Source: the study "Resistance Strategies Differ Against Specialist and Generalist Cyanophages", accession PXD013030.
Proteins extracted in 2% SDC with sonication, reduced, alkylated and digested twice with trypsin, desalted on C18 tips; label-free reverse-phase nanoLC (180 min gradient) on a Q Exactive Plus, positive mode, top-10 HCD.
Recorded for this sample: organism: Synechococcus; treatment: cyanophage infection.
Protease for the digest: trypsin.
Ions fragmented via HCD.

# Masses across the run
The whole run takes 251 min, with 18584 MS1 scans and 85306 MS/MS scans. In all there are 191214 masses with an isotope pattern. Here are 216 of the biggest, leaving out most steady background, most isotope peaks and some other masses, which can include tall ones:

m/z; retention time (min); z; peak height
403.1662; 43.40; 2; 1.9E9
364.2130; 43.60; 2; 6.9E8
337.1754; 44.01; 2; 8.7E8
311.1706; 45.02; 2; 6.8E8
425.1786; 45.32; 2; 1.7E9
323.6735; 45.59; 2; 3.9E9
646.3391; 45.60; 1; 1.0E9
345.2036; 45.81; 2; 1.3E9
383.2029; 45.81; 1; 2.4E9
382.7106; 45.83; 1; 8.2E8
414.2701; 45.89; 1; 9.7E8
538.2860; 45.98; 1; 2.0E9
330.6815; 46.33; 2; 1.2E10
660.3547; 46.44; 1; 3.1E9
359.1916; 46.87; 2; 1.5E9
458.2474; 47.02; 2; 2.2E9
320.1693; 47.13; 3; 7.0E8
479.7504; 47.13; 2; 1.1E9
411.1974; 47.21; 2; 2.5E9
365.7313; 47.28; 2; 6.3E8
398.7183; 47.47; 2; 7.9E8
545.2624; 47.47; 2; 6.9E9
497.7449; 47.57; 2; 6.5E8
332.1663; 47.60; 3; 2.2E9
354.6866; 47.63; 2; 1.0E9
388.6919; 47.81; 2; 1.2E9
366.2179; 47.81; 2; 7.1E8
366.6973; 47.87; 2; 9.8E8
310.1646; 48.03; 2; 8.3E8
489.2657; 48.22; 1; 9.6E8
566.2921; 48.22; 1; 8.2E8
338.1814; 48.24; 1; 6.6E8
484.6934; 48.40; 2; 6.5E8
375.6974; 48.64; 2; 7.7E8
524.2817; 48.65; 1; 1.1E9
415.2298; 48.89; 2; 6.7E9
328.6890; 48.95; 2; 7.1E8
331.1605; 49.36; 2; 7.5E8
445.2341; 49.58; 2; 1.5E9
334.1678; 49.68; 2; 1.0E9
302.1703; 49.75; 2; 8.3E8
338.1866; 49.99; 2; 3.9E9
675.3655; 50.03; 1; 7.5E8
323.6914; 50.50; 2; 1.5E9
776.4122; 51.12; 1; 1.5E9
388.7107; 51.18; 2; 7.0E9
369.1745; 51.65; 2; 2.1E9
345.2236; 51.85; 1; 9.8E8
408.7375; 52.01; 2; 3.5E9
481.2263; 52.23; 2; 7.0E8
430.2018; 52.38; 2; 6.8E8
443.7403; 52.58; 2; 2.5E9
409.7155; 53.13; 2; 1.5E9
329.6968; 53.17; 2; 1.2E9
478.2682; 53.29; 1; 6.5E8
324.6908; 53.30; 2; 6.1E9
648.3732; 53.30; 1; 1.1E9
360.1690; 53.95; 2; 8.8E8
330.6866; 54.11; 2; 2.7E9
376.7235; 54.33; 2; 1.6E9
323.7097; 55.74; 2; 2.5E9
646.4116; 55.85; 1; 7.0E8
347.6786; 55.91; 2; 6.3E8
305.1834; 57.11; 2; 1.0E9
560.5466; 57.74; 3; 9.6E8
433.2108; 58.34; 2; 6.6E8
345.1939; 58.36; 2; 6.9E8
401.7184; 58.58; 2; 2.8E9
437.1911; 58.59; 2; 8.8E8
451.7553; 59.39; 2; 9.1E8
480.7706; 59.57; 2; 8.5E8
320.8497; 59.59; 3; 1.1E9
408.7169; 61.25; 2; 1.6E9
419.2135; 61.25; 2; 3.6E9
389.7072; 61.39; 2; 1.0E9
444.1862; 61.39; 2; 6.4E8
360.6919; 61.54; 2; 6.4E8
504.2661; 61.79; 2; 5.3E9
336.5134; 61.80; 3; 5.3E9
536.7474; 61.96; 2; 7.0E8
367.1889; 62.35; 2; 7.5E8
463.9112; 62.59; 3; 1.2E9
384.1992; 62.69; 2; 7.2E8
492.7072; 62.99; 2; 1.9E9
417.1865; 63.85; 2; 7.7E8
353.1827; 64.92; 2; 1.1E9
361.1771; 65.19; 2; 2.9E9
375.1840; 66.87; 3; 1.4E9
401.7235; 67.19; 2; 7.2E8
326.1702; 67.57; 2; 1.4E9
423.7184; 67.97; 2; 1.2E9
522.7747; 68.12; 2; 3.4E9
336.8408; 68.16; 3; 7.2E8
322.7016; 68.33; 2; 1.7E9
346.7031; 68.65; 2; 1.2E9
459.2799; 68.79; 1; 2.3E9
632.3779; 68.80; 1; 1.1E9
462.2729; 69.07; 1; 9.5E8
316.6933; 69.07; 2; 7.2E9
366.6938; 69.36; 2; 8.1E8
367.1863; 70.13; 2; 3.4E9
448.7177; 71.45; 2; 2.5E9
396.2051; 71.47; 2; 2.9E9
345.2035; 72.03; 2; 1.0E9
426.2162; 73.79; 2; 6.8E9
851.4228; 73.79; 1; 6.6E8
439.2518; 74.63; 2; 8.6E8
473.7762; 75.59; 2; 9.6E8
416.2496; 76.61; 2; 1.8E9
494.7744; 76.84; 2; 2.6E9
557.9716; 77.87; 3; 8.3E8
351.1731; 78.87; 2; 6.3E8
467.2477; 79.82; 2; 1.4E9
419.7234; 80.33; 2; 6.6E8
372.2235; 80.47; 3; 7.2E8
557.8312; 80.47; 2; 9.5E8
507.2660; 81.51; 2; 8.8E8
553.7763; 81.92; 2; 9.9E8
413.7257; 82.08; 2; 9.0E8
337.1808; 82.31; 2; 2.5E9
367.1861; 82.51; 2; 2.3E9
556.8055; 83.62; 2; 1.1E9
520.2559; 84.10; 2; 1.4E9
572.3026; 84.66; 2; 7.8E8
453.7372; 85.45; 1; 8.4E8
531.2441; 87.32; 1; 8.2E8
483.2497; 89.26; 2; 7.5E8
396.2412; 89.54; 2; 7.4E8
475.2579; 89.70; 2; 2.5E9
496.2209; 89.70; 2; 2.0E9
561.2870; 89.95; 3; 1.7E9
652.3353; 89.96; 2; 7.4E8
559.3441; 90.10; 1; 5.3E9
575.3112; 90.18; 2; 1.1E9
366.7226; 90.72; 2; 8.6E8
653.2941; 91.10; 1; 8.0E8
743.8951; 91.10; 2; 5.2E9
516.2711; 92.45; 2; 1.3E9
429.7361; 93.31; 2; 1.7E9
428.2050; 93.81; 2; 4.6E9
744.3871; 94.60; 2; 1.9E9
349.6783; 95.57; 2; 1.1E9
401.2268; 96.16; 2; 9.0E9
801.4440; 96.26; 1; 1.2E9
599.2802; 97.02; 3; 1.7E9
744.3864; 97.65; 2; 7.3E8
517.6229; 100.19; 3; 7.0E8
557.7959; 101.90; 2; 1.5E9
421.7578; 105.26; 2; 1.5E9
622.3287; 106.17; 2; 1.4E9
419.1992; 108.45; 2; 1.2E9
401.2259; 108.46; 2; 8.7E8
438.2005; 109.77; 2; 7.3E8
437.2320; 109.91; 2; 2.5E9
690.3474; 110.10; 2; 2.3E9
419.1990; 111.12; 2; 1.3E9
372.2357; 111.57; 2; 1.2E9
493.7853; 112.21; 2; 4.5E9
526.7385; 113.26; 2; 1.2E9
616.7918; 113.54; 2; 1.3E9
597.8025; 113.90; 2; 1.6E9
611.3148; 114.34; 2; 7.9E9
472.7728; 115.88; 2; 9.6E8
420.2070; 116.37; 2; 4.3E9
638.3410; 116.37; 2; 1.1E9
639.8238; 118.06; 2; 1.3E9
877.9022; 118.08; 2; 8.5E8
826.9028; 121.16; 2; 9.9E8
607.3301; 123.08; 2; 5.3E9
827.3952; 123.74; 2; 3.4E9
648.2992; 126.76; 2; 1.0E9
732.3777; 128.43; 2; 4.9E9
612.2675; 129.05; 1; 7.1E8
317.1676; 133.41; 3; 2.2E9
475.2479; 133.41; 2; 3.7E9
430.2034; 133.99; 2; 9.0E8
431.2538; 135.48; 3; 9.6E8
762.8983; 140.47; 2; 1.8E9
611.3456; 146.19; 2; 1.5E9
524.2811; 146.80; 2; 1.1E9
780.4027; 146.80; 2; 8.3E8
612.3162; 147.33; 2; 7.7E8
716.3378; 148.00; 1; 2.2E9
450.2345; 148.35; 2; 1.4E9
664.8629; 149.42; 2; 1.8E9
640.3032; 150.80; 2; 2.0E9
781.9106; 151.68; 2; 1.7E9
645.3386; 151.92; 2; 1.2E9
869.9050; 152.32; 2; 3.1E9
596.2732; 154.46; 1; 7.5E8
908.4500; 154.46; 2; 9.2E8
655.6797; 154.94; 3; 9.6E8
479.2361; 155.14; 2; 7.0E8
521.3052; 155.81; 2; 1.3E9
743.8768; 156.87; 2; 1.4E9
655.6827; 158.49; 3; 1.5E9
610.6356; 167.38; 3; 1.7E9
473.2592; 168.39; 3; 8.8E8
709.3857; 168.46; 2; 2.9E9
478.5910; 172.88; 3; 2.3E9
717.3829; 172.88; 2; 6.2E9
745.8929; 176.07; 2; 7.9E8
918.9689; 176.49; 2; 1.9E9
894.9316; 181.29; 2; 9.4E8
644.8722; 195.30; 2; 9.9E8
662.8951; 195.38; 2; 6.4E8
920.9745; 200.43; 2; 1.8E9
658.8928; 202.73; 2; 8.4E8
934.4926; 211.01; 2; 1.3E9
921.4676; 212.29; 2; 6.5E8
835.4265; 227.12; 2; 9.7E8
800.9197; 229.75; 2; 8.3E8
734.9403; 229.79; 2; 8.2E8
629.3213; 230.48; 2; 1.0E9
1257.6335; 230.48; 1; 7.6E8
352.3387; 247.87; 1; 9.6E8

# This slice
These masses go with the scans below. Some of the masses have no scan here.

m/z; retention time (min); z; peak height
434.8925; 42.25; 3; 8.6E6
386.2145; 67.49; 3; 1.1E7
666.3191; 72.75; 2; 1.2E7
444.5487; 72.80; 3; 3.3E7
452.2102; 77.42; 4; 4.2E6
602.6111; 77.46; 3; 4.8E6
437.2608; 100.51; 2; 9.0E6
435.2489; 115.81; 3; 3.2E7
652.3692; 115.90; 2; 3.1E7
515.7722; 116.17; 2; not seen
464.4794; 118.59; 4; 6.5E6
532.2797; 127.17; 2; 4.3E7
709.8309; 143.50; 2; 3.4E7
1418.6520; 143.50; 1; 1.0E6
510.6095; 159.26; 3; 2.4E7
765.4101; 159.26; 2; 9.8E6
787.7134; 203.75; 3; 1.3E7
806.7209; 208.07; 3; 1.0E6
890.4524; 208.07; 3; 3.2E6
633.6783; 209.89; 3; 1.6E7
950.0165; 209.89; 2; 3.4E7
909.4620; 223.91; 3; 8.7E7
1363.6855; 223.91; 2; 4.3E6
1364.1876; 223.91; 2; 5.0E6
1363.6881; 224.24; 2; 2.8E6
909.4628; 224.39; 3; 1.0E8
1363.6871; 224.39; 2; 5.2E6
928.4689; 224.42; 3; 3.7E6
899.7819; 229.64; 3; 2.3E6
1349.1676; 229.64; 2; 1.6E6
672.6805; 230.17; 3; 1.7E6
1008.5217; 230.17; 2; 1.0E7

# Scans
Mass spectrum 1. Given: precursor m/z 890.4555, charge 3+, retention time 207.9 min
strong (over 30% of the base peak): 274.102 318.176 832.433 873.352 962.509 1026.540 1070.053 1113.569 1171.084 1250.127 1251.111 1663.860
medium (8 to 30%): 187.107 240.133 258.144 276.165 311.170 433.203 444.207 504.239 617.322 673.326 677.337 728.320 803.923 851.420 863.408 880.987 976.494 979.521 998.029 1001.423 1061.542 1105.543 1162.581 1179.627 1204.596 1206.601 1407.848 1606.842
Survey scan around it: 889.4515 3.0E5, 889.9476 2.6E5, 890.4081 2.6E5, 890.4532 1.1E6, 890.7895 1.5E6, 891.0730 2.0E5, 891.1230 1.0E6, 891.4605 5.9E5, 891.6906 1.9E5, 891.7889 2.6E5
Explained peaks: 318.176 [y_3], 433.203 [y_4], 504.239 [y_5], 617.322 [y_6], 851.420 [y_8], 979.521 [y_9], 1179.627 [y_11], 1606.842 [y_16], 803.923 [y_16 2+], 1663.860 [y_17], 832.433 [y_17 2+], 962.509 [y_19 2+], 998.029 [y_20 2+], 1026.540 [y_21 2+], 1070.053 [y_22 2+], 1113.569 [y_23 2+], 1171.084 [y_24 2+], 1206.601 [y_25 2+], 1250.127 [y_26 2+], 258.144 [b_3], 444.207 [b_5], 1061.542 [y_22-NH3 2+], 240.133 [b_3-H2O], 311.170 [b_4-H2O], 728.320 [b_9-H2O], 187.107 [int. VS], 274.102 [int. SAD]
What it could be:
#1 AVSADSSGAFIGGGELASLKSFIADGNK | strong

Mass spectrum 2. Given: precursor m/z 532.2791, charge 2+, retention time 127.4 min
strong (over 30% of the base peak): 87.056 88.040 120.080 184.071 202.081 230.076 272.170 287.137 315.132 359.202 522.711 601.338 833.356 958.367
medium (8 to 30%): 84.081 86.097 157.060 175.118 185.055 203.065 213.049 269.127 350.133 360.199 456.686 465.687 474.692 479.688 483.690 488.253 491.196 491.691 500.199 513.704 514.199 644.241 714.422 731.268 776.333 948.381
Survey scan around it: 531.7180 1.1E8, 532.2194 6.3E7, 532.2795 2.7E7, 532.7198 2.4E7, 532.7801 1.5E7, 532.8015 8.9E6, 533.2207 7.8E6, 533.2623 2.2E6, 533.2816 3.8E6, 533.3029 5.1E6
Explained peaks: 175.118 [y_1], 360.199 [y_3], 488.253 [y_4], 601.338 [y_5], 714.422 [y_6], 203.065 [b_2], 350.133 [b_3], 185.055 [b_2-H2O], 86.097 [L/I immonium], 88.040 [D immonium], 120.080 [F immonium]
What it could be:
#1 SDFLLQGQR | very strong

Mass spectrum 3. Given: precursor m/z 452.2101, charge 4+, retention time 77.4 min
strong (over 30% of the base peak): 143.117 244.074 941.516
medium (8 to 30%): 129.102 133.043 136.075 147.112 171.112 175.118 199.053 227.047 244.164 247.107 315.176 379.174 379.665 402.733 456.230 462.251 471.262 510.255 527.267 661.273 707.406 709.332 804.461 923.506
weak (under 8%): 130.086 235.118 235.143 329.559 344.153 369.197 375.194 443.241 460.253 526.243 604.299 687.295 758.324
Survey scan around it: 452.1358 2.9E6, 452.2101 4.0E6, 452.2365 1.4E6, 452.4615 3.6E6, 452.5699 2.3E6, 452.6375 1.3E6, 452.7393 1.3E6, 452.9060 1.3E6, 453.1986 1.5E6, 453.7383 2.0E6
Explained peaks: 175.118 [y_1], 379.174 [y_3], 526.243 [y_4], 709.332 [b_6], 510.255 [b_9 2+], 315.176 [y_3-CH4SO], 235.143 [a_2], 136.075 [Y immonium]
What it could be:
#1 VYHHTAPVNM(+15.99)NFGM(+15.99)R | strong

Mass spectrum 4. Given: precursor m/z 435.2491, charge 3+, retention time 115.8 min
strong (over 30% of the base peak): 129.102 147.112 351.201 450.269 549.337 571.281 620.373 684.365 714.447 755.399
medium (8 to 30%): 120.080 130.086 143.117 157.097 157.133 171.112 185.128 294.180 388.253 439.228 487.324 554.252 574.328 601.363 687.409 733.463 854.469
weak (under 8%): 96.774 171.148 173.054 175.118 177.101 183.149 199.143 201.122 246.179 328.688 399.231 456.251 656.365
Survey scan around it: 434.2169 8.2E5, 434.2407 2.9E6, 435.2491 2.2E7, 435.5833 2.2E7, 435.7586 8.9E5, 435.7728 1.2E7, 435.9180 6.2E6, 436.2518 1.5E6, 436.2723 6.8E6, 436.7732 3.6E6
Explained peaks: 147.112 [y_1], 294.180 [y_2], 351.201 [y_3], 450.269 [y_4], 549.337 [y_5], 620.373 [y_6], 733.463 [y_7], 399.231 [b_4], 456.251 [b_5], 571.281 [b_6], 684.365 [b_7], 755.399 [b_8], 854.469 [b_9], 129.102 [y_1-H2O], 130.086 [y_1-NH3], 439.228 [b_5-NH3], 554.252 [b_6-NH3], 656.365 [a_7], 143.117 [int. AV-CO], 157.097 [int. VG], 157.133 [int. IA-CO], 171.112 [int. AV], 171.148 [int. VV-CO], 173.054 [int. GD], 185.128 [int. IA], 199.143 [int. VV], 120.080 [F immonium]
What it could be:
#1 KAAQGDIAVVGFK | very strong

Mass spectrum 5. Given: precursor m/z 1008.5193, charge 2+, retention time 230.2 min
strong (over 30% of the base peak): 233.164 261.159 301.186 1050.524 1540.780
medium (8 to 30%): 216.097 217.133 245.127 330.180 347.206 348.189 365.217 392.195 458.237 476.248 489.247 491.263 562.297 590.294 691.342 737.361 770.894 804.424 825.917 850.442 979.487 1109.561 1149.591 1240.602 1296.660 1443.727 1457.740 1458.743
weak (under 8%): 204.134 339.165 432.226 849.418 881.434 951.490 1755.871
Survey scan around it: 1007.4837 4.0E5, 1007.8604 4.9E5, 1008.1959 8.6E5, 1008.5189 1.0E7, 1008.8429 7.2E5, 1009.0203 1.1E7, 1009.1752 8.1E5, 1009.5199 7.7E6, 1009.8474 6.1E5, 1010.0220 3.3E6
Explained peaks: 204.134 [y_2], 301.186 [y_3], 432.226 [y_4], 489.247 [y_5], 590.294 [y_6], 737.361 [y_7], 850.442 [y_8], 979.487 [y_9], 1050.524 [y_10], 1149.591 [y_11], 1296.660 [y_12], 1443.727 [y_13], 1540.780 [y_14], 770.894 [y_14 2+], 1755.871 [y_16], 261.159 [b_2], 348.189 [b_3], 476.248 [b_4], 825.917 [y_15-H2O 2+], 330.180 [b_3-H2O], 458.237 [b_4-H2O], 849.418 [b_7-H2O], 233.164 [a_2], 216.097 [int. SQ], 217.133 [int. PF-CO], 245.127 [int. PF], 392.195 [int. PFF], 491.263 [int. PFFV], 562.297 [int. PFFVA], 691.342 [int. PFFVAE]
What it could be:
#1 FLSQPFFVAEIFTGMPGK | very strong

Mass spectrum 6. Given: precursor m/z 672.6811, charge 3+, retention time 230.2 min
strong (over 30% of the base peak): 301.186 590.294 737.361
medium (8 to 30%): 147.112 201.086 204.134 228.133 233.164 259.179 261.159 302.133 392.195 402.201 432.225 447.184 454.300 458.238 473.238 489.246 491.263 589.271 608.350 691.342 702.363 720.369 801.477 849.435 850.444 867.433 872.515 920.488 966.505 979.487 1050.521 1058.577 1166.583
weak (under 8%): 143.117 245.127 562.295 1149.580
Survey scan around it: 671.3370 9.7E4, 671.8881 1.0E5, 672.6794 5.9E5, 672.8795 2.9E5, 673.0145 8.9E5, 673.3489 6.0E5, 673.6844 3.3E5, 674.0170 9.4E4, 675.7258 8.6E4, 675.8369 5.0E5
Same neutral mass as scan 5, in a different charge state and at about the same time. The peaks in common include that scan's y_3, y_4, y_5, y_6, y_7, y_8, y_9 and y_10.
Explained peaks: 147.112 [y_1], 204.134 [y_2], 301.186 [y_3], 432.225 [y_4], 489.246 [y_5], 245.127 [y_5 2+], 590.294 [y_6], 737.361 [y_7], 850.444 [y_8], 979.487 [y_9], 1050.521 [y_10], 261.159 [b_2], 720.369 [b_6], 867.433 [b_7], 966.505 [b_8], 1166.583 [b_10], 458.238 [b_4-H2O], 702.363 [b_6-H2O], 233.164 [a_2], 201.086 [int. AE], 392.195 [int. PFF], 491.263 [int. PFFV], 691.342 [int. PFFVAE]
What it could be:
#1 FLSQPFFVAEIFTGMPGK | very strong

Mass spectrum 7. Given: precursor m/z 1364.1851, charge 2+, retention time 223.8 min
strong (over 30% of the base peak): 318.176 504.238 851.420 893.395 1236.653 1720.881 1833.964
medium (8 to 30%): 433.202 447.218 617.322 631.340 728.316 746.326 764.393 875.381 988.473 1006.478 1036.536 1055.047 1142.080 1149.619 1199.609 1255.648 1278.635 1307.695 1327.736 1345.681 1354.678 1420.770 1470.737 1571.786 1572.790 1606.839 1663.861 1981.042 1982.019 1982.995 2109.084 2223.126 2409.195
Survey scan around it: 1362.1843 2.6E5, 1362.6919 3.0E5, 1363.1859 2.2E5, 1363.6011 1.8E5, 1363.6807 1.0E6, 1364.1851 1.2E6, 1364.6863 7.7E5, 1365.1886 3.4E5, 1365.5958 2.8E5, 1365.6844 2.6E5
Explained peaks: 318.176 [y_3], 433.202 [y_4], 504.238 [y_5], 617.322 [y_6], 764.393 [y_7], 851.420 [y_8], 1982.019 [y_19], 746.326 [b_9], 893.395 [b_10], 1006.478 [b_11], 728.316 [b_9-H2O], 875.381 [b_10-H2O], 988.473 [b_11-H2O]
What it could be:
#1 AVSADSSGAFIGGGELASLK(+58.01)SFIADGNK | very weak

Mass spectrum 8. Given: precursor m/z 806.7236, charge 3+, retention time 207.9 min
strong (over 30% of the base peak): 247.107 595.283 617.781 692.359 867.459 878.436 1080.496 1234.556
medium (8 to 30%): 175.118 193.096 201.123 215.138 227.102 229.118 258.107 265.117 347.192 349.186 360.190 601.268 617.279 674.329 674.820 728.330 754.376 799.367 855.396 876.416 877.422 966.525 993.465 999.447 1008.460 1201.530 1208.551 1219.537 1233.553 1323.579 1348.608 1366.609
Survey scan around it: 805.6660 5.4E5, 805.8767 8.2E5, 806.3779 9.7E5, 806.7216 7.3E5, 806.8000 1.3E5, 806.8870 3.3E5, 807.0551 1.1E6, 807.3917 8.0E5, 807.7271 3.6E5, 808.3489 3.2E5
Explained peaks: 347.192 [y_3], 692.359 [y_6], 878.436 [y_7], 993.465 [y_8], 1080.496 [y_9], 1208.551 [y_11], 1323.579 [y_12], 349.186 [b_2], 754.376 [b_5], 867.459 [b_6], 966.525 [b_7]
What it could be:
#1 YK(+57.02)IEYIVEDGASDWPTFAEK | weak
#2 (+57.02)-YKIEYIVEDGASDWPTFAEK | very weak
The doubt is over which residue is modified.

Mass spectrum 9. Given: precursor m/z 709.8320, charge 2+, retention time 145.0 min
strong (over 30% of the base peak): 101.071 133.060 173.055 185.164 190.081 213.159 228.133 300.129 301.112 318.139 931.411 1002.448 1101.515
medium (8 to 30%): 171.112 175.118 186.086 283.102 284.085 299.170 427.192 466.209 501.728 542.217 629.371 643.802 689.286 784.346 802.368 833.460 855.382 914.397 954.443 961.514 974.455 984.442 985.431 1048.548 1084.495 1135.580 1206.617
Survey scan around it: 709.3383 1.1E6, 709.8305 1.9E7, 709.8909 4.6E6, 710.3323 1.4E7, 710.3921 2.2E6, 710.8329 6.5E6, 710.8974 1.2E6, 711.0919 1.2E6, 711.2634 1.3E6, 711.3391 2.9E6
Explained peaks: 133.060 [y_1], 190.081 [y_2], 318.139 [y_3], 689.286 [b_6], 802.368 [b_7], 931.411 [b_8], 1002.448 [b_9], 1101.515 [b_10], 173.055 [y_2-NH3], 300.129 [y_3-H2O], 301.112 [y_3-NH3], 984.442 [b_9-H2O], 1084.495 [b_10-NH3], 974.455 [a_9], 171.112 [int. AV], 186.086 [int. QG], 228.133 [int. VQ], 299.170 [int. AVQ], 427.192 [int. PSQN], 542.217 [int. PSQND], 101.071 [Q immonium]
What it could be:
#1 FPSQNDLEAVQGN | very strong

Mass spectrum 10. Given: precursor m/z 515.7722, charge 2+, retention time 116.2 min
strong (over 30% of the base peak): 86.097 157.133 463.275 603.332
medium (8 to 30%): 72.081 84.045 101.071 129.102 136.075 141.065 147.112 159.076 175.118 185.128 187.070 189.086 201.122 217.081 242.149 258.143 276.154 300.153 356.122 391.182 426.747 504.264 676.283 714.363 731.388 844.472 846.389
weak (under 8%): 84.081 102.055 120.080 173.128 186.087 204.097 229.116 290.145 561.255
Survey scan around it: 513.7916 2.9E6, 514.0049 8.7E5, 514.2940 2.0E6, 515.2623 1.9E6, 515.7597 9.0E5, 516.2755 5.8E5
Explained peaks: 147.112 [y_1], 276.154 [y_2], 391.182 [y_3], 504.264 [y_4], 603.332 [y_5], 731.388 [y_6], 844.472 [y_7], 187.070 [b_2], 300.153 [b_3], 129.102 [y_1-H2O], 258.143 [y_2-H2O], 714.363 [y_6-NH3], 159.076 [a_2], 201.122 [int. DL-CO], 229.116 [int. DL], 242.149 [int. LQ], 72.081 [V immonium], 84.045 [E-H2O immonium], 84.081 [K-NH3 immonium], 86.097 [L/I immonium], 101.071 [Q immonium], 102.055 [E immonium]
What it could be:
#1 ADLQVLDEK | very strong

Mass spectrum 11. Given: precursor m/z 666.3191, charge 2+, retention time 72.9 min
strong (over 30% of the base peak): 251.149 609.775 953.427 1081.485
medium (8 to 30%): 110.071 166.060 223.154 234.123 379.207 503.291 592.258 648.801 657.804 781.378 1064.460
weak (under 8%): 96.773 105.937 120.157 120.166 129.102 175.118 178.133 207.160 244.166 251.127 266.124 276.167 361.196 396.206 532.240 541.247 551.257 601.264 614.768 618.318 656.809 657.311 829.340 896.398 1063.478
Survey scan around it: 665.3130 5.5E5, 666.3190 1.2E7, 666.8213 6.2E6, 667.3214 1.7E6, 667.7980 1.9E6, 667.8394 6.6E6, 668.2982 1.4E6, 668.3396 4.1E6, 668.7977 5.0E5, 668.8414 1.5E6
Explained peaks: 175.118 [y_1], 276.167 [y_2], 503.291 [y_4], 618.318 [y_5], 781.378 [y_6], 896.398 [y_7], 953.427 [y_8], 1081.485 [y_9], 541.247 [y_9 2+], 609.775 [y_10 2+], 251.149 [b_2], 379.207 [b_3], 551.257 [b_5], 829.340 [b_7], 1063.478 [y_9-H2O], 1064.460 [y_9-NH3], 532.240 [y_9-H2O 2+], 601.264 [y_10-NH3 2+], 361.196 [b_3-H2O], 223.154 [a_2], 657.311 [p-H2O 2+], 657.804 [p-NH3 2+], 266.124 [int. HQ], 110.071 [H immonium]
What it could be:
#1 LHQGDYDQVTR | very strong

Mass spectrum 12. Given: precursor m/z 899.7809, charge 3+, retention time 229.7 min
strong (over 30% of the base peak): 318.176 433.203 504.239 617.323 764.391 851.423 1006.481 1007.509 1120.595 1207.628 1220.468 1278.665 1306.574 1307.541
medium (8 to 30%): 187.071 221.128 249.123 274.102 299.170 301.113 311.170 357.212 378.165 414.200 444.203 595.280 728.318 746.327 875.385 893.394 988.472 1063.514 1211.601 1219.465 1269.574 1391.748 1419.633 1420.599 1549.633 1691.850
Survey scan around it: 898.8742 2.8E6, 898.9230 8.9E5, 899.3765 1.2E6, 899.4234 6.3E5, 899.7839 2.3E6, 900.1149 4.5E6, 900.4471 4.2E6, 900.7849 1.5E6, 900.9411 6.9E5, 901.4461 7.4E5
Relative to scan 1, the neutral mass is about 27.98 Da heavier. The peaks in common include that scan's b_5, y_3, y_4, y_5, y_6 and y_8. Moved by the same mass: that scan's y_9 to 1007.509, y_11 to 1207.628, y_17 to 1691.850.
Explained peaks: 318.176 [y_3], 433.203 [y_4], 504.239 [y_5], 617.323 [y_6], 764.391 [y_7], 851.423 [y_8], 1007.509 [y_9], 1120.595 [y_10], 1207.628 [y_11], 1278.665 [y_12], 1391.748 [y_13], 1691.850 [y_17], 444.203 [b_5], 746.327 [b_9], 893.394 [b_10], 1006.481 [b_11], 1306.574 [b_15], 1211.601 [y_25-H2O 2+], 311.170 [b_4-H2O], 728.318 [b_9-H2O], 875.385 [b_10-H2O], 988.472 [b_11-H2O], 187.071 [int. AD], 274.102 [int. SAD], 301.113 [int. GGGE], 357.212 [int. SLK(+27.99)]
What it could be:
#1 AVSADSSGAFIGGGELASLK(+27.99)SFIADGNK | strong

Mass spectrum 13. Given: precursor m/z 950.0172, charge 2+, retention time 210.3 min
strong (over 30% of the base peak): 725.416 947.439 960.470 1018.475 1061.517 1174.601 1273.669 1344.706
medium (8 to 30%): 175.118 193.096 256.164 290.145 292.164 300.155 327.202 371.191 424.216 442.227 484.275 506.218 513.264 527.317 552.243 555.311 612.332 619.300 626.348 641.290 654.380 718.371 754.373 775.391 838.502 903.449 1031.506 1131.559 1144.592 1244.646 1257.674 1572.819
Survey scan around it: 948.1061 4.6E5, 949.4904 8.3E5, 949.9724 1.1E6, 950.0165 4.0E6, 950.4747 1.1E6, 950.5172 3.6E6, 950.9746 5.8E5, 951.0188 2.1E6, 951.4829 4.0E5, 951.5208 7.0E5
Explained peaks: 175.118 [y_1], 290.145 [y_2], 506.218 [y_4], 619.300 [y_5], 718.371 [y_6], 903.449 [y_8], 960.470 [y_9], 1061.517 [y_10], 1174.601 [y_11], 1273.669 [y_12], 1344.706 [y_13], 1572.819 [y_15], 256.164 [b_3], 327.202 [b_4], 442.227 [b_5], 555.311 [b_6], 626.348 [b_7], 725.416 [b_8], 838.502 [b_9], 424.216 [b_5-H2O], 527.317 [a_6], 300.155 [int. LAD], 371.191 [int. ALAD]
What it could be:
#1 AALADIAVLTGGQVISEDR | strong

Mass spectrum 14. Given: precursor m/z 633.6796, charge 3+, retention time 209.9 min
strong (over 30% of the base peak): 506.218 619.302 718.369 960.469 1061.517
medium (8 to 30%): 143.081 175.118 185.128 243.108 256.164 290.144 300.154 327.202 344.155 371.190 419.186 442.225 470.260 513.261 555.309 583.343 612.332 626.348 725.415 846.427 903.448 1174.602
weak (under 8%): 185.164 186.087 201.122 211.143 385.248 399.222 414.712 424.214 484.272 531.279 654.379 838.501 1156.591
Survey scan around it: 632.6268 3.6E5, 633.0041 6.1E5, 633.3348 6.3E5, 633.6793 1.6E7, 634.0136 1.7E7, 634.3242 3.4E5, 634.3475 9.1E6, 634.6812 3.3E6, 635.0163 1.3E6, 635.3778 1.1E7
The same neutral mass as scan 13, in a different charge state and at about the same time. Recurring here: scan 13's y_2, y_4, y_5, y_6, y_8, y_9, y_10 and y_11.
Explained peaks: 175.118 [y_1], 290.144 [y_2], 419.186 [y_3], 506.218 [y_4], 619.302 [y_5], 718.369 [y_6], 846.427 [y_7], 903.448 [y_8], 960.469 [y_9], 1061.517 [y_10], 1174.602 [y_11], 143.081 [b_2], 256.164 [b_3], 327.202 [b_4], 442.225 [b_5], 555.309 [b_6], 626.348 [b_7], 725.415 [b_8], 838.501 [b_9], 414.712 [y_7-H2O 2+], 1156.591 [y_11-H2O], 424.214 [b_5-H2O], 185.128 [int. AL], 186.087 [int. GQ], 201.122 [int. IS], 243.108 [int. GGQ], 300.154 [int. LAD], 344.155 [int. TGGQ], 371.190 [int. ALAD], 399.222 [int. DIAV]
What it could be:
#1 AALADIAVLTGGQVISEDR | strong

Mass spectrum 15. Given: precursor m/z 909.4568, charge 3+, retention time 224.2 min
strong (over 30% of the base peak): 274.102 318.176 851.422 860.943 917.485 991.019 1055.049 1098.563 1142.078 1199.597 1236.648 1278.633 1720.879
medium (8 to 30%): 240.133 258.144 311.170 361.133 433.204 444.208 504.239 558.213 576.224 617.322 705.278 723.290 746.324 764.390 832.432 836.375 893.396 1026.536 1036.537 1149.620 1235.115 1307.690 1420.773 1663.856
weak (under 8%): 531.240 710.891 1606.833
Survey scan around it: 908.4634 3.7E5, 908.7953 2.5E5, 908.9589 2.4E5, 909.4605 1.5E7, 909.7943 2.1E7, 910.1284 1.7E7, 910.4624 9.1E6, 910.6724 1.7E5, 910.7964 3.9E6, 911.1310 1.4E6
Against scan 1, the neutral mass is about 57.00 Da heavier. Recurring here: scan 1's b_3, b_5, y_3, y_4, y_5, y_6 and y_8. Moved by the same mass, divided by the ion's charge: that scan's y_9 to 1036.537, y_11 to 1236.648, y_16 to 1663.856, y_16 2+ to 832.432, y_17 to 1720.879.
Explained peaks: 318.176 [y_3], 433.204 [y_4], 504.239 [y_5], 617.322 [y_6], 764.390 [y_7], 851.422 [y_8], 1036.537 [y_9], 1149.620 [y_10], 1236.648 [y_11], 1307.690 [y_12], 1420.773 [y_13], 710.891 [y_13 2+], 1606.833 [y_15], 1663.856 [y_16], 832.432 [y_16 2+], 1720.879 [y_17], 860.943 [y_17 2+], 917.485 [y_18 2+], 991.019 [y_19 2+], 1026.536 [y_20 2+], 1055.049 [y_21 2+], 1098.563 [y_22 2+], 1142.078 [y_23 2+], 1199.597 [y_24 2+], 1235.115 [y_25 2+], 1278.633 [y_26 2+], 258.144 [b_3], 444.208 [b_5], 531.240 [b_6], 746.324 [b_9], 893.396 [b_10], 240.133 [b_3-H2O], 311.170 [b_4-H2O], 274.102 [int. SAD], 361.133 [int. SADS]
What it could be:
#1 AVSADSSGAFIGGGELASLK(+57.02)SFIADGNK | strong

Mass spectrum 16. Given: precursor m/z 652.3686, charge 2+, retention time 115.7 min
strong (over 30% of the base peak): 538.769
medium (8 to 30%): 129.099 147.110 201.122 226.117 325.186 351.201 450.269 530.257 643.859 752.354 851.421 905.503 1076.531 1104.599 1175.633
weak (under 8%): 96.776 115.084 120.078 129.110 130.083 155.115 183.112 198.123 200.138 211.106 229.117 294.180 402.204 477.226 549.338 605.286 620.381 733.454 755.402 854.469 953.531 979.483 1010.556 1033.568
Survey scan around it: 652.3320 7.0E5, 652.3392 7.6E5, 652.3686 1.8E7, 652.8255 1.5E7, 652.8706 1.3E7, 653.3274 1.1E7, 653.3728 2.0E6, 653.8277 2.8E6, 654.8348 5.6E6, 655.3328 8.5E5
The same neutral mass as scan 4, at another charge and at about the same time. The peaks in common include that scan's b_9, y_1, y_2, y_3, y_4, y_5, y_6 and y_7.
Explained peaks: 147.110 [y_1], 294.180 [y_2], 351.201 [y_3], 450.269 [y_4], 549.338 [y_5], 620.381 [y_6], 733.454 [y_7], 905.503 [y_9], 1033.568 [y_10], 1104.599 [y_11], 1175.633 [y_12], 200.138 [b_2], 755.402 [b_8], 854.469 [b_9], 953.531 [b_10], 1010.556 [b_11], 130.083 [y_1-NH3], 183.112 [b_2-NH3], 643.859 [p-NH3 2+], 120.078 [F immonium]
What it could be:
#1 KAAQGDIAVVGFK | very strong

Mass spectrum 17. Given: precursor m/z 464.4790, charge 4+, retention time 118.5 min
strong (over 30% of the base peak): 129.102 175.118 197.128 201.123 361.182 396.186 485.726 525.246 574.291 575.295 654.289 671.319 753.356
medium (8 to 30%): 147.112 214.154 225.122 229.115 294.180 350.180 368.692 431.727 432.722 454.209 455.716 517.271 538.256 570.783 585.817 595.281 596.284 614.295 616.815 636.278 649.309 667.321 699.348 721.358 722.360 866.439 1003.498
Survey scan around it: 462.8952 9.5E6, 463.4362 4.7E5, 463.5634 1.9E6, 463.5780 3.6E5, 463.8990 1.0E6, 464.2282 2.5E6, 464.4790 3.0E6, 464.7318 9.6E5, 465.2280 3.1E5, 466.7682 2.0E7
Explained peaks: 147.112 [y_1], 294.180 [y_2], 454.209 [y_3], 525.246 [y_4], 654.289 [y_5], 753.356 [y_6], 866.439 [y_7], 1003.498 [y_8], 570.783 [y_9 2+], 614.295 [y_10 2+], 671.319 [y_11 2+], 538.256 [y_14 3+], 129.102 [y_1-H2O], 636.278 [y_5-H2O], 225.122 [b_2-NH3], 396.186 [b_4-H2O], 485.726 [b_9-H2O 2+], 214.154 [a_2], 201.123 [int. LD-CO], 229.115 [int. LD]
What it could be:
#1 QLDGVNSHHIVEAC(+57.02)FK picked at isotope +1 | very strong

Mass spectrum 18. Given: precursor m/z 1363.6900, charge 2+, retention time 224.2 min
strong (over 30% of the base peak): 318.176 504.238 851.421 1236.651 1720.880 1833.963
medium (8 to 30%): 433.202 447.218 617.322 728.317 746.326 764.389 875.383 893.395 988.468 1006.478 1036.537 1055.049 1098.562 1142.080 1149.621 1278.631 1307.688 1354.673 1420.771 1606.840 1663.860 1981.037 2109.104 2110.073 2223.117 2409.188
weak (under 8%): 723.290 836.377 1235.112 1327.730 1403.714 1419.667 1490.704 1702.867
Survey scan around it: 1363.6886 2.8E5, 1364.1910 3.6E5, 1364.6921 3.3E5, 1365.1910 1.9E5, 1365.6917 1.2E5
Same neutral mass as scan 15, at another charge and at about the same time. Shared peaks include scan 15's y_15, y_16, y_17, y_21 2+, y_22 2+, y_23 2+, y_25 2+ and y_26 2+.
Explained peaks: 318.176 [y_3], 433.202 [y_4], 504.238 [y_5], 617.322 [y_6], 764.389 [y_7], 851.421 [y_8], 1036.537 [y_9], 1149.621 [y_10], 1236.651 [y_11], 1307.688 [y_12], 1420.771 [y_13], 1606.840 [y_15], 1663.860 [y_16], 1720.880 [y_17], 1833.963 [y_18], 1981.037 [y_19], 2109.104 [y_21], 1055.049 [y_21 2+], 1098.562 [y_22 2+], 1142.080 [y_23 2+], 1235.112 [y_25 2+], 1278.631 [y_26 2+], 746.326 [b_9], 893.395 [b_10], 1006.478 [b_11], 1419.667 [b_16], 1490.704 [b_17], 2223.117 [b_23], 2409.188 [b_25], 1702.867 [y_17-H2O], 728.317 [b_9-H2O], 875.383 [b_10-H2O], 988.468 [b_11-H2O], 1354.673 [p-H2O 2+]
What it could be:
#1 AVSADSSGAFIGGGELASLK(+57.02)SFIADGNK | strong

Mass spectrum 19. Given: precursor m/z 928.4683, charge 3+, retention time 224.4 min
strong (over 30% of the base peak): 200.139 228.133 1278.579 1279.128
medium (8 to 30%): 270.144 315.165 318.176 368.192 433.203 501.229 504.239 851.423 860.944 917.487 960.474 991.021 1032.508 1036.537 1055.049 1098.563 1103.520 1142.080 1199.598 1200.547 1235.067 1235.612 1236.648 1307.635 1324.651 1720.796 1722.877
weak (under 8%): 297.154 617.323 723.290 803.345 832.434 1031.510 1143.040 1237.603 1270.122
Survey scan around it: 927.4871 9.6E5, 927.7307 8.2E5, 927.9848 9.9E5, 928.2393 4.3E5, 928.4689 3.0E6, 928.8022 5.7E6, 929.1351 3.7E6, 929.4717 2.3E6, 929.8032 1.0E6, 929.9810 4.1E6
Explained peaks: -
What it could be: unassigned

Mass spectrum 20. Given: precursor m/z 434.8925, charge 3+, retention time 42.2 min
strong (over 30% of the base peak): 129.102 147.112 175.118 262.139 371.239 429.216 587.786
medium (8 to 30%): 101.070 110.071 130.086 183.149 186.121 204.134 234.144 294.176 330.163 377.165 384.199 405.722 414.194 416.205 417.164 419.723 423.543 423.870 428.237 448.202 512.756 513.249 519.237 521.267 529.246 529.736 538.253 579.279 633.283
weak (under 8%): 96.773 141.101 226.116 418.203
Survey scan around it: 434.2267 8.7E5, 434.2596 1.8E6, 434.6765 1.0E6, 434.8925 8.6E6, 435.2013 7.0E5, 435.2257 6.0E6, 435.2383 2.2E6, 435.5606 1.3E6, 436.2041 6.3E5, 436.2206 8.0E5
Explained peaks: 147.112 [y_1], 262.139 [y_2], 377.165 [y_3], 448.202 [y_4], 519.237 [y_5], 633.283 [y_6], 538.253 [y_9 2+], 587.786 [y_10 2+], 428.237 [b_7 2+], 521.267 [b_9 2+], 129.102 [y_1-H2O], 130.086 [y_1-NH3], 529.246 [y_9-H2O 2+], 529.736 [y_9-NH3 2+], 419.723 [b_7-NH3 2+], 512.756 [b_9-NH3 2+], 429.216 [p-NH3 3+], 101.070 [Q immonium]
What it could be:
#1 KVEK(+57.02)QNAADDK | weak
#2 KVE(+57.02)KQNAADDK | very weak
The doubt is over which residue is modified.

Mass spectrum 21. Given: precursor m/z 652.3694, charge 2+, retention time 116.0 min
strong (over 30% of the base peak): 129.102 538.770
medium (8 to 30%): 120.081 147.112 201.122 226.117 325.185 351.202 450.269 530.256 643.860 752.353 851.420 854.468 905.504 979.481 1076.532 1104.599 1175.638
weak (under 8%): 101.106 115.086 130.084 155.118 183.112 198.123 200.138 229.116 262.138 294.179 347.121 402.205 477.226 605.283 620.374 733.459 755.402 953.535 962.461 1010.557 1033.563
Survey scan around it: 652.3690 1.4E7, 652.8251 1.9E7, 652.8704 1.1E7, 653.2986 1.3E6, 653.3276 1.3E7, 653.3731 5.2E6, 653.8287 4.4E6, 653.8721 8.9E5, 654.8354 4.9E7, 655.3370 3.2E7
Same neutral mass as scan 4, in a different charge state and at about the same time. The peaks in common include that scan's b_8, b_9, y_1, y_2, y_3, y_4, y_6 and y_7.
Explained peaks: 147.112 [y_1], 294.179 [y_2], 351.202 [y_3], 450.269 [y_4], 620.374 [y_6], 733.459 [y_7], 905.504 [y_9], 1033.563 [y_10], 1104.599 [y_11], 1175.638 [y_12], 200.138 [b_2], 755.402 [b_8], 854.468 [b_9], 953.535 [b_10], 1010.557 [b_11], 129.102 [y_1-H2O], 130.084 [y_1-NH3], 183.112 [b_2-NH3], 101.106 [a_1], 643.860 [p-NH3 2+], 120.081 [F immonium]
What it could be:
#1 KAAQGDIAVVGFK | very strong

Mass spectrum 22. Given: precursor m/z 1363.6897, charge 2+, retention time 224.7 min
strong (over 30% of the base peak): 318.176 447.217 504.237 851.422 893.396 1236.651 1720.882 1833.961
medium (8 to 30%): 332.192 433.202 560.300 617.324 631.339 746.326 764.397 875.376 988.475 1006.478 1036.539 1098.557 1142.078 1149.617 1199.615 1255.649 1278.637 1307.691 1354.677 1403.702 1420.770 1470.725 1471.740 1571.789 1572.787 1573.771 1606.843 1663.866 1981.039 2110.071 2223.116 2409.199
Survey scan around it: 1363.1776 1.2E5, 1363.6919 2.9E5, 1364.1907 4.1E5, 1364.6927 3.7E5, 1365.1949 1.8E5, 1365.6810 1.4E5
Same precursor as scan 18 and at about the same time. Recurring here: scan 18's y_15, y_16, y_17, y_18, y_19, y_22 2+, y_23 2+ and y_26 2+.
Explained peaks: 318.176 [y_3], 433.202 [y_4], 504.237 [y_5], 617.324 [y_6], 764.397 [y_7], 851.422 [y_8], 1036.539 [y_9], 1149.617 [y_10], 1236.651 [y_11], 1307.691 [y_12], 1420.770 [y_13], 1606.843 [y_15], 1663.866 [y_16], 1720.882 [y_17], 1833.961 [y_18], 1981.039 [y_19], 1098.557 [y_22 2+], 1142.078 [y_23 2+], 1278.637 [y_26 2+], 746.326 [b_9], 893.396 [b_10], 1006.478 [b_11], 2223.116 [b_23], 2409.199 [b_25], 875.376 [b_10-H2O], 988.475 [b_11-H2O], 1354.677 [p-H2O 2+]
What it could be:
#1 AVSADSSGAFIGGGELASLK(+57.02)SFIADGNK | strong

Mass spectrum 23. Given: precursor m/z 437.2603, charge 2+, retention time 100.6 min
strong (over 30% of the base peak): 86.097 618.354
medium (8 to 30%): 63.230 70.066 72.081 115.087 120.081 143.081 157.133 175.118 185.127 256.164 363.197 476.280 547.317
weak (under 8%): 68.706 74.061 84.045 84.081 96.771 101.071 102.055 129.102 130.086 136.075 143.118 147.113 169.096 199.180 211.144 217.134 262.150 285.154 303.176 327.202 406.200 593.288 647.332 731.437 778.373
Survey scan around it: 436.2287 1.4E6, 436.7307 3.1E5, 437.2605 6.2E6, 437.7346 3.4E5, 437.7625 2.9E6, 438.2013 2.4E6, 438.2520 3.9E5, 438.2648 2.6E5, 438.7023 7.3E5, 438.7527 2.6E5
Explained peaks: 175.118 [y_1], 262.150 [y_2], 363.197 [y_3], 476.280 [y_4], 547.317 [y_5], 618.354 [y_6], 731.437 [y_7], 143.081 [b_2], 256.164 [b_3], 327.202 [b_4], 115.087 [a_2], 157.133 [int. AI-CO], 185.127 [int. AI], 74.061 [T immonium], 86.097 [L/I immonium]
What it could be:
#1 AAIAALTSR | very strong

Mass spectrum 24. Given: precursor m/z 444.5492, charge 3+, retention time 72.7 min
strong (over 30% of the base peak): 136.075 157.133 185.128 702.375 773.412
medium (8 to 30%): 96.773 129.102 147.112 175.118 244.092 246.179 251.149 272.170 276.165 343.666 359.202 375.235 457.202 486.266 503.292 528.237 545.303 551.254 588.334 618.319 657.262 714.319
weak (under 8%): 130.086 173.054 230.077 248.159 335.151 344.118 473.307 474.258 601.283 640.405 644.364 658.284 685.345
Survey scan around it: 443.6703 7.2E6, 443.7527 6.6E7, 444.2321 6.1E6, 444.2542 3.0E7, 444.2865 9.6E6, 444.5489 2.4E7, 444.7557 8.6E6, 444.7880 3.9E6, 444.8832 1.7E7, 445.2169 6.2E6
Same neutral mass as scan 11, at another charge and at about the same time. Recurring here: scan 11's b_2, b_5, y_1, y_2, y_4 and y_5.
Explained peaks: 175.118 [y_1], 276.165 [y_2], 375.235 [y_3], 503.292 [y_4], 618.319 [y_5], 251.149 [b_2], 551.254 [b_5], 714.319 [b_6], 486.266 [y_4-NH3], 136.075 [Y immonium]
What it could be:
#1 LHQGDYDQVTR | very strong

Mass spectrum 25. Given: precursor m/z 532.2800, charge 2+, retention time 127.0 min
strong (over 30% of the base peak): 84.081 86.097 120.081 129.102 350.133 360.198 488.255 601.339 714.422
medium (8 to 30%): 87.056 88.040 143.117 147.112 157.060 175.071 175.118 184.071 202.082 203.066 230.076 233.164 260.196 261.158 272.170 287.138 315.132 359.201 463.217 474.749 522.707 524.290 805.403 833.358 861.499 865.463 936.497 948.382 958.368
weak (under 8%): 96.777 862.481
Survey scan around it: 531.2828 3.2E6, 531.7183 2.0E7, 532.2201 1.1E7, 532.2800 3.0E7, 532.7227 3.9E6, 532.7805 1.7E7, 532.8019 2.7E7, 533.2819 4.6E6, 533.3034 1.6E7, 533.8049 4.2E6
The same precursor as scan 2 and at about the same time. Shared peaks include that scan's b_2, b_3, y_1, y_3, y_4, y_5 and y_6.
Explained peaks: 175.118 [y_1], 360.198 [y_3], 488.255 [y_4], 601.339 [y_5], 714.422 [y_6], 203.066 [b_2], 350.133 [b_3], 463.217 [b_4], 175.071 [a_2], 233.164 [int. FL-CO], 261.158 [int. FL], 86.097 [L/I immonium], 88.040 [D immonium], 120.081 [F immonium]
What it could be:
#1 SDFLLQGQR | very strong

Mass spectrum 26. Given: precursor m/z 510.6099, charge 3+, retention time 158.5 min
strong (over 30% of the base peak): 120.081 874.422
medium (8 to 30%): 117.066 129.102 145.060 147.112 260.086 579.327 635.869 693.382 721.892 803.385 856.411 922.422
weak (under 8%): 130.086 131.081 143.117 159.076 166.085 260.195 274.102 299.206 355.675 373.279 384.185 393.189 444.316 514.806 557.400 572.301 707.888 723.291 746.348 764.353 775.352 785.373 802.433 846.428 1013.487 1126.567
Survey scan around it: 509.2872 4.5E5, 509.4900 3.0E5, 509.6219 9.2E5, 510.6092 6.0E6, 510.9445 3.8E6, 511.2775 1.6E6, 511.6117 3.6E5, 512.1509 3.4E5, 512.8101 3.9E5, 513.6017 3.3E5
Explained peaks: 147.112 [y_1], 260.195 [y_2], 373.279 [y_3], 444.316 [y_4], 557.400 [y_5], 129.102 [y_1-H2O], 130.086 [y_1-NH3]
What it could be:
#1 MPQEMIWGLAILK | strong

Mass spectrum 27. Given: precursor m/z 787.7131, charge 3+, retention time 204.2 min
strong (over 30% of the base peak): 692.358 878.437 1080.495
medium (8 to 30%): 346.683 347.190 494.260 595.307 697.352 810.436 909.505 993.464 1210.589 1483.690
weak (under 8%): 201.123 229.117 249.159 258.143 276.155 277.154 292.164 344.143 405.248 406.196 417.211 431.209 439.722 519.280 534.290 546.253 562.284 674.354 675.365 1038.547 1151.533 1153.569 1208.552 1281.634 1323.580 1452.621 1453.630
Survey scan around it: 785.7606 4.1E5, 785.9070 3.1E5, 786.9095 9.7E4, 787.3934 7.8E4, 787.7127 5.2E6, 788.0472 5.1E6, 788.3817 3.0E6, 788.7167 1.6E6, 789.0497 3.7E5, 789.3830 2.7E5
Explained peaks: 276.155 [y_2], 347.190 [y_3], 494.260 [y_4], 595.307 [y_5], 692.358 [y_6], 346.683 [y_6 2+], 878.437 [y_7], 439.722 [y_7 2+], 993.464 [y_8], 1080.495 [y_9], 1151.533 [y_10], 1208.552 [y_11], 1323.580 [y_12], 1452.621 [y_13], 292.164 [b_2], 405.248 [b_3], 534.290 [b_4], 697.352 [b_5], 810.436 [b_6], 909.505 [b_7], 1038.547 [b_8], 1153.569 [b_9], 1210.589 [b_10], 1281.634 [b_11], 1483.690 [b_13], 258.143 [y_2-H2O], 674.354 [y_6-H2O], 431.209 [y_7-NH3 2+], 201.123 [int. VE-CO], 229.117 [int. VE], 249.159 [int. YI-CO], 277.154 [int. YI], 344.143 [int. VED], 406.196 [int. IEY], 417.211 [int. PTFA], 519.280 [int. IEYI], 546.253 [int. PTFAE], 1453.630 [y_13 13C]
What it could be:
#1 YKIEYIVEDGASDWPTFAEK | very strong

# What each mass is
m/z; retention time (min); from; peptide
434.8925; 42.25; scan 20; KVEK(+57.02)QNAADDK (uncertain)
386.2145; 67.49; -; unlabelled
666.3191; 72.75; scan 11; LHQGDYDQVTR
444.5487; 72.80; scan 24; LHQGDYDQVTR
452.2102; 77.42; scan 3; VYHHTAPVNM(+15.99)NFGM(+15.99)R
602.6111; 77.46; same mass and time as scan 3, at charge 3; VYHHTAPVNM(+15.99)NFGM(+15.99)R
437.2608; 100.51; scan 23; AAIAALTSR
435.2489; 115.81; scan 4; KAAQGDIAVVGFK
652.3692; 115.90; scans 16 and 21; KAAQGDIAVVGFK
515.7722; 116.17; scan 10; ADLQVLDEK
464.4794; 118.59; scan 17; QLDGVNSHHIVEAC(+57.02)FK picked at isotope +1
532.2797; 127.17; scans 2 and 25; SDFLLQGQR
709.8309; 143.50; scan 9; FPSQNDLEAVQGN
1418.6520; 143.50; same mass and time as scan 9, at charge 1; FPSQNDLEAVQGN
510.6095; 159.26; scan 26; MPQEMIWGLAILK
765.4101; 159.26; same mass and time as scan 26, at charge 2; MPQEMIWGLAILK
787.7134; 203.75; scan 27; YKIEYIVEDGASDWPTFAEK
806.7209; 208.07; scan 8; YK(+57.02)IEYIVEDGASDWPTFAEK (only a guess)
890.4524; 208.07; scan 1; AVSADSSGAFIGGGELASLKSFIADGNK
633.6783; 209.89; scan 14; AALADIAVLTGGQVISEDR
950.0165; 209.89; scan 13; AALADIAVLTGGQVISEDR
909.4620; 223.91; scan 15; AVSADSSGAFIGGGELASLK(+57.02)SFIADGNK
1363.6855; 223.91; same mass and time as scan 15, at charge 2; AVSADSSGAFIGGGELASLK(+57.02)SFIADGNK
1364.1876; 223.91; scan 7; AVSADSSGAFIGGGELASLK(+58.01)SFIADGNK (only a guess)
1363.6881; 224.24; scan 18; AVSADSSGAFIGGGELASLK(+57.02)SFIADGNK
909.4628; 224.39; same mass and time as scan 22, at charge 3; AVSADSSGAFIGGGELASLK(+57.02)SFIADGNK
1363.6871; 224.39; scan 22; AVSADSSGAFIGGGELASLK(+57.02)SFIADGNK
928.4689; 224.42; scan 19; unlabelled
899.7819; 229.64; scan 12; AVSADSSGAFIGGGELASLK(+27.99)SFIADGNK
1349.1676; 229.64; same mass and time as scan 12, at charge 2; AVSADSSGAFIGGGELASLK(+27.99)SFIADGNK
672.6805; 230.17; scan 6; FLSQPFFVAEIFTGMPGK
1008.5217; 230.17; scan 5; FLSQPFFVAEIFTGMPGK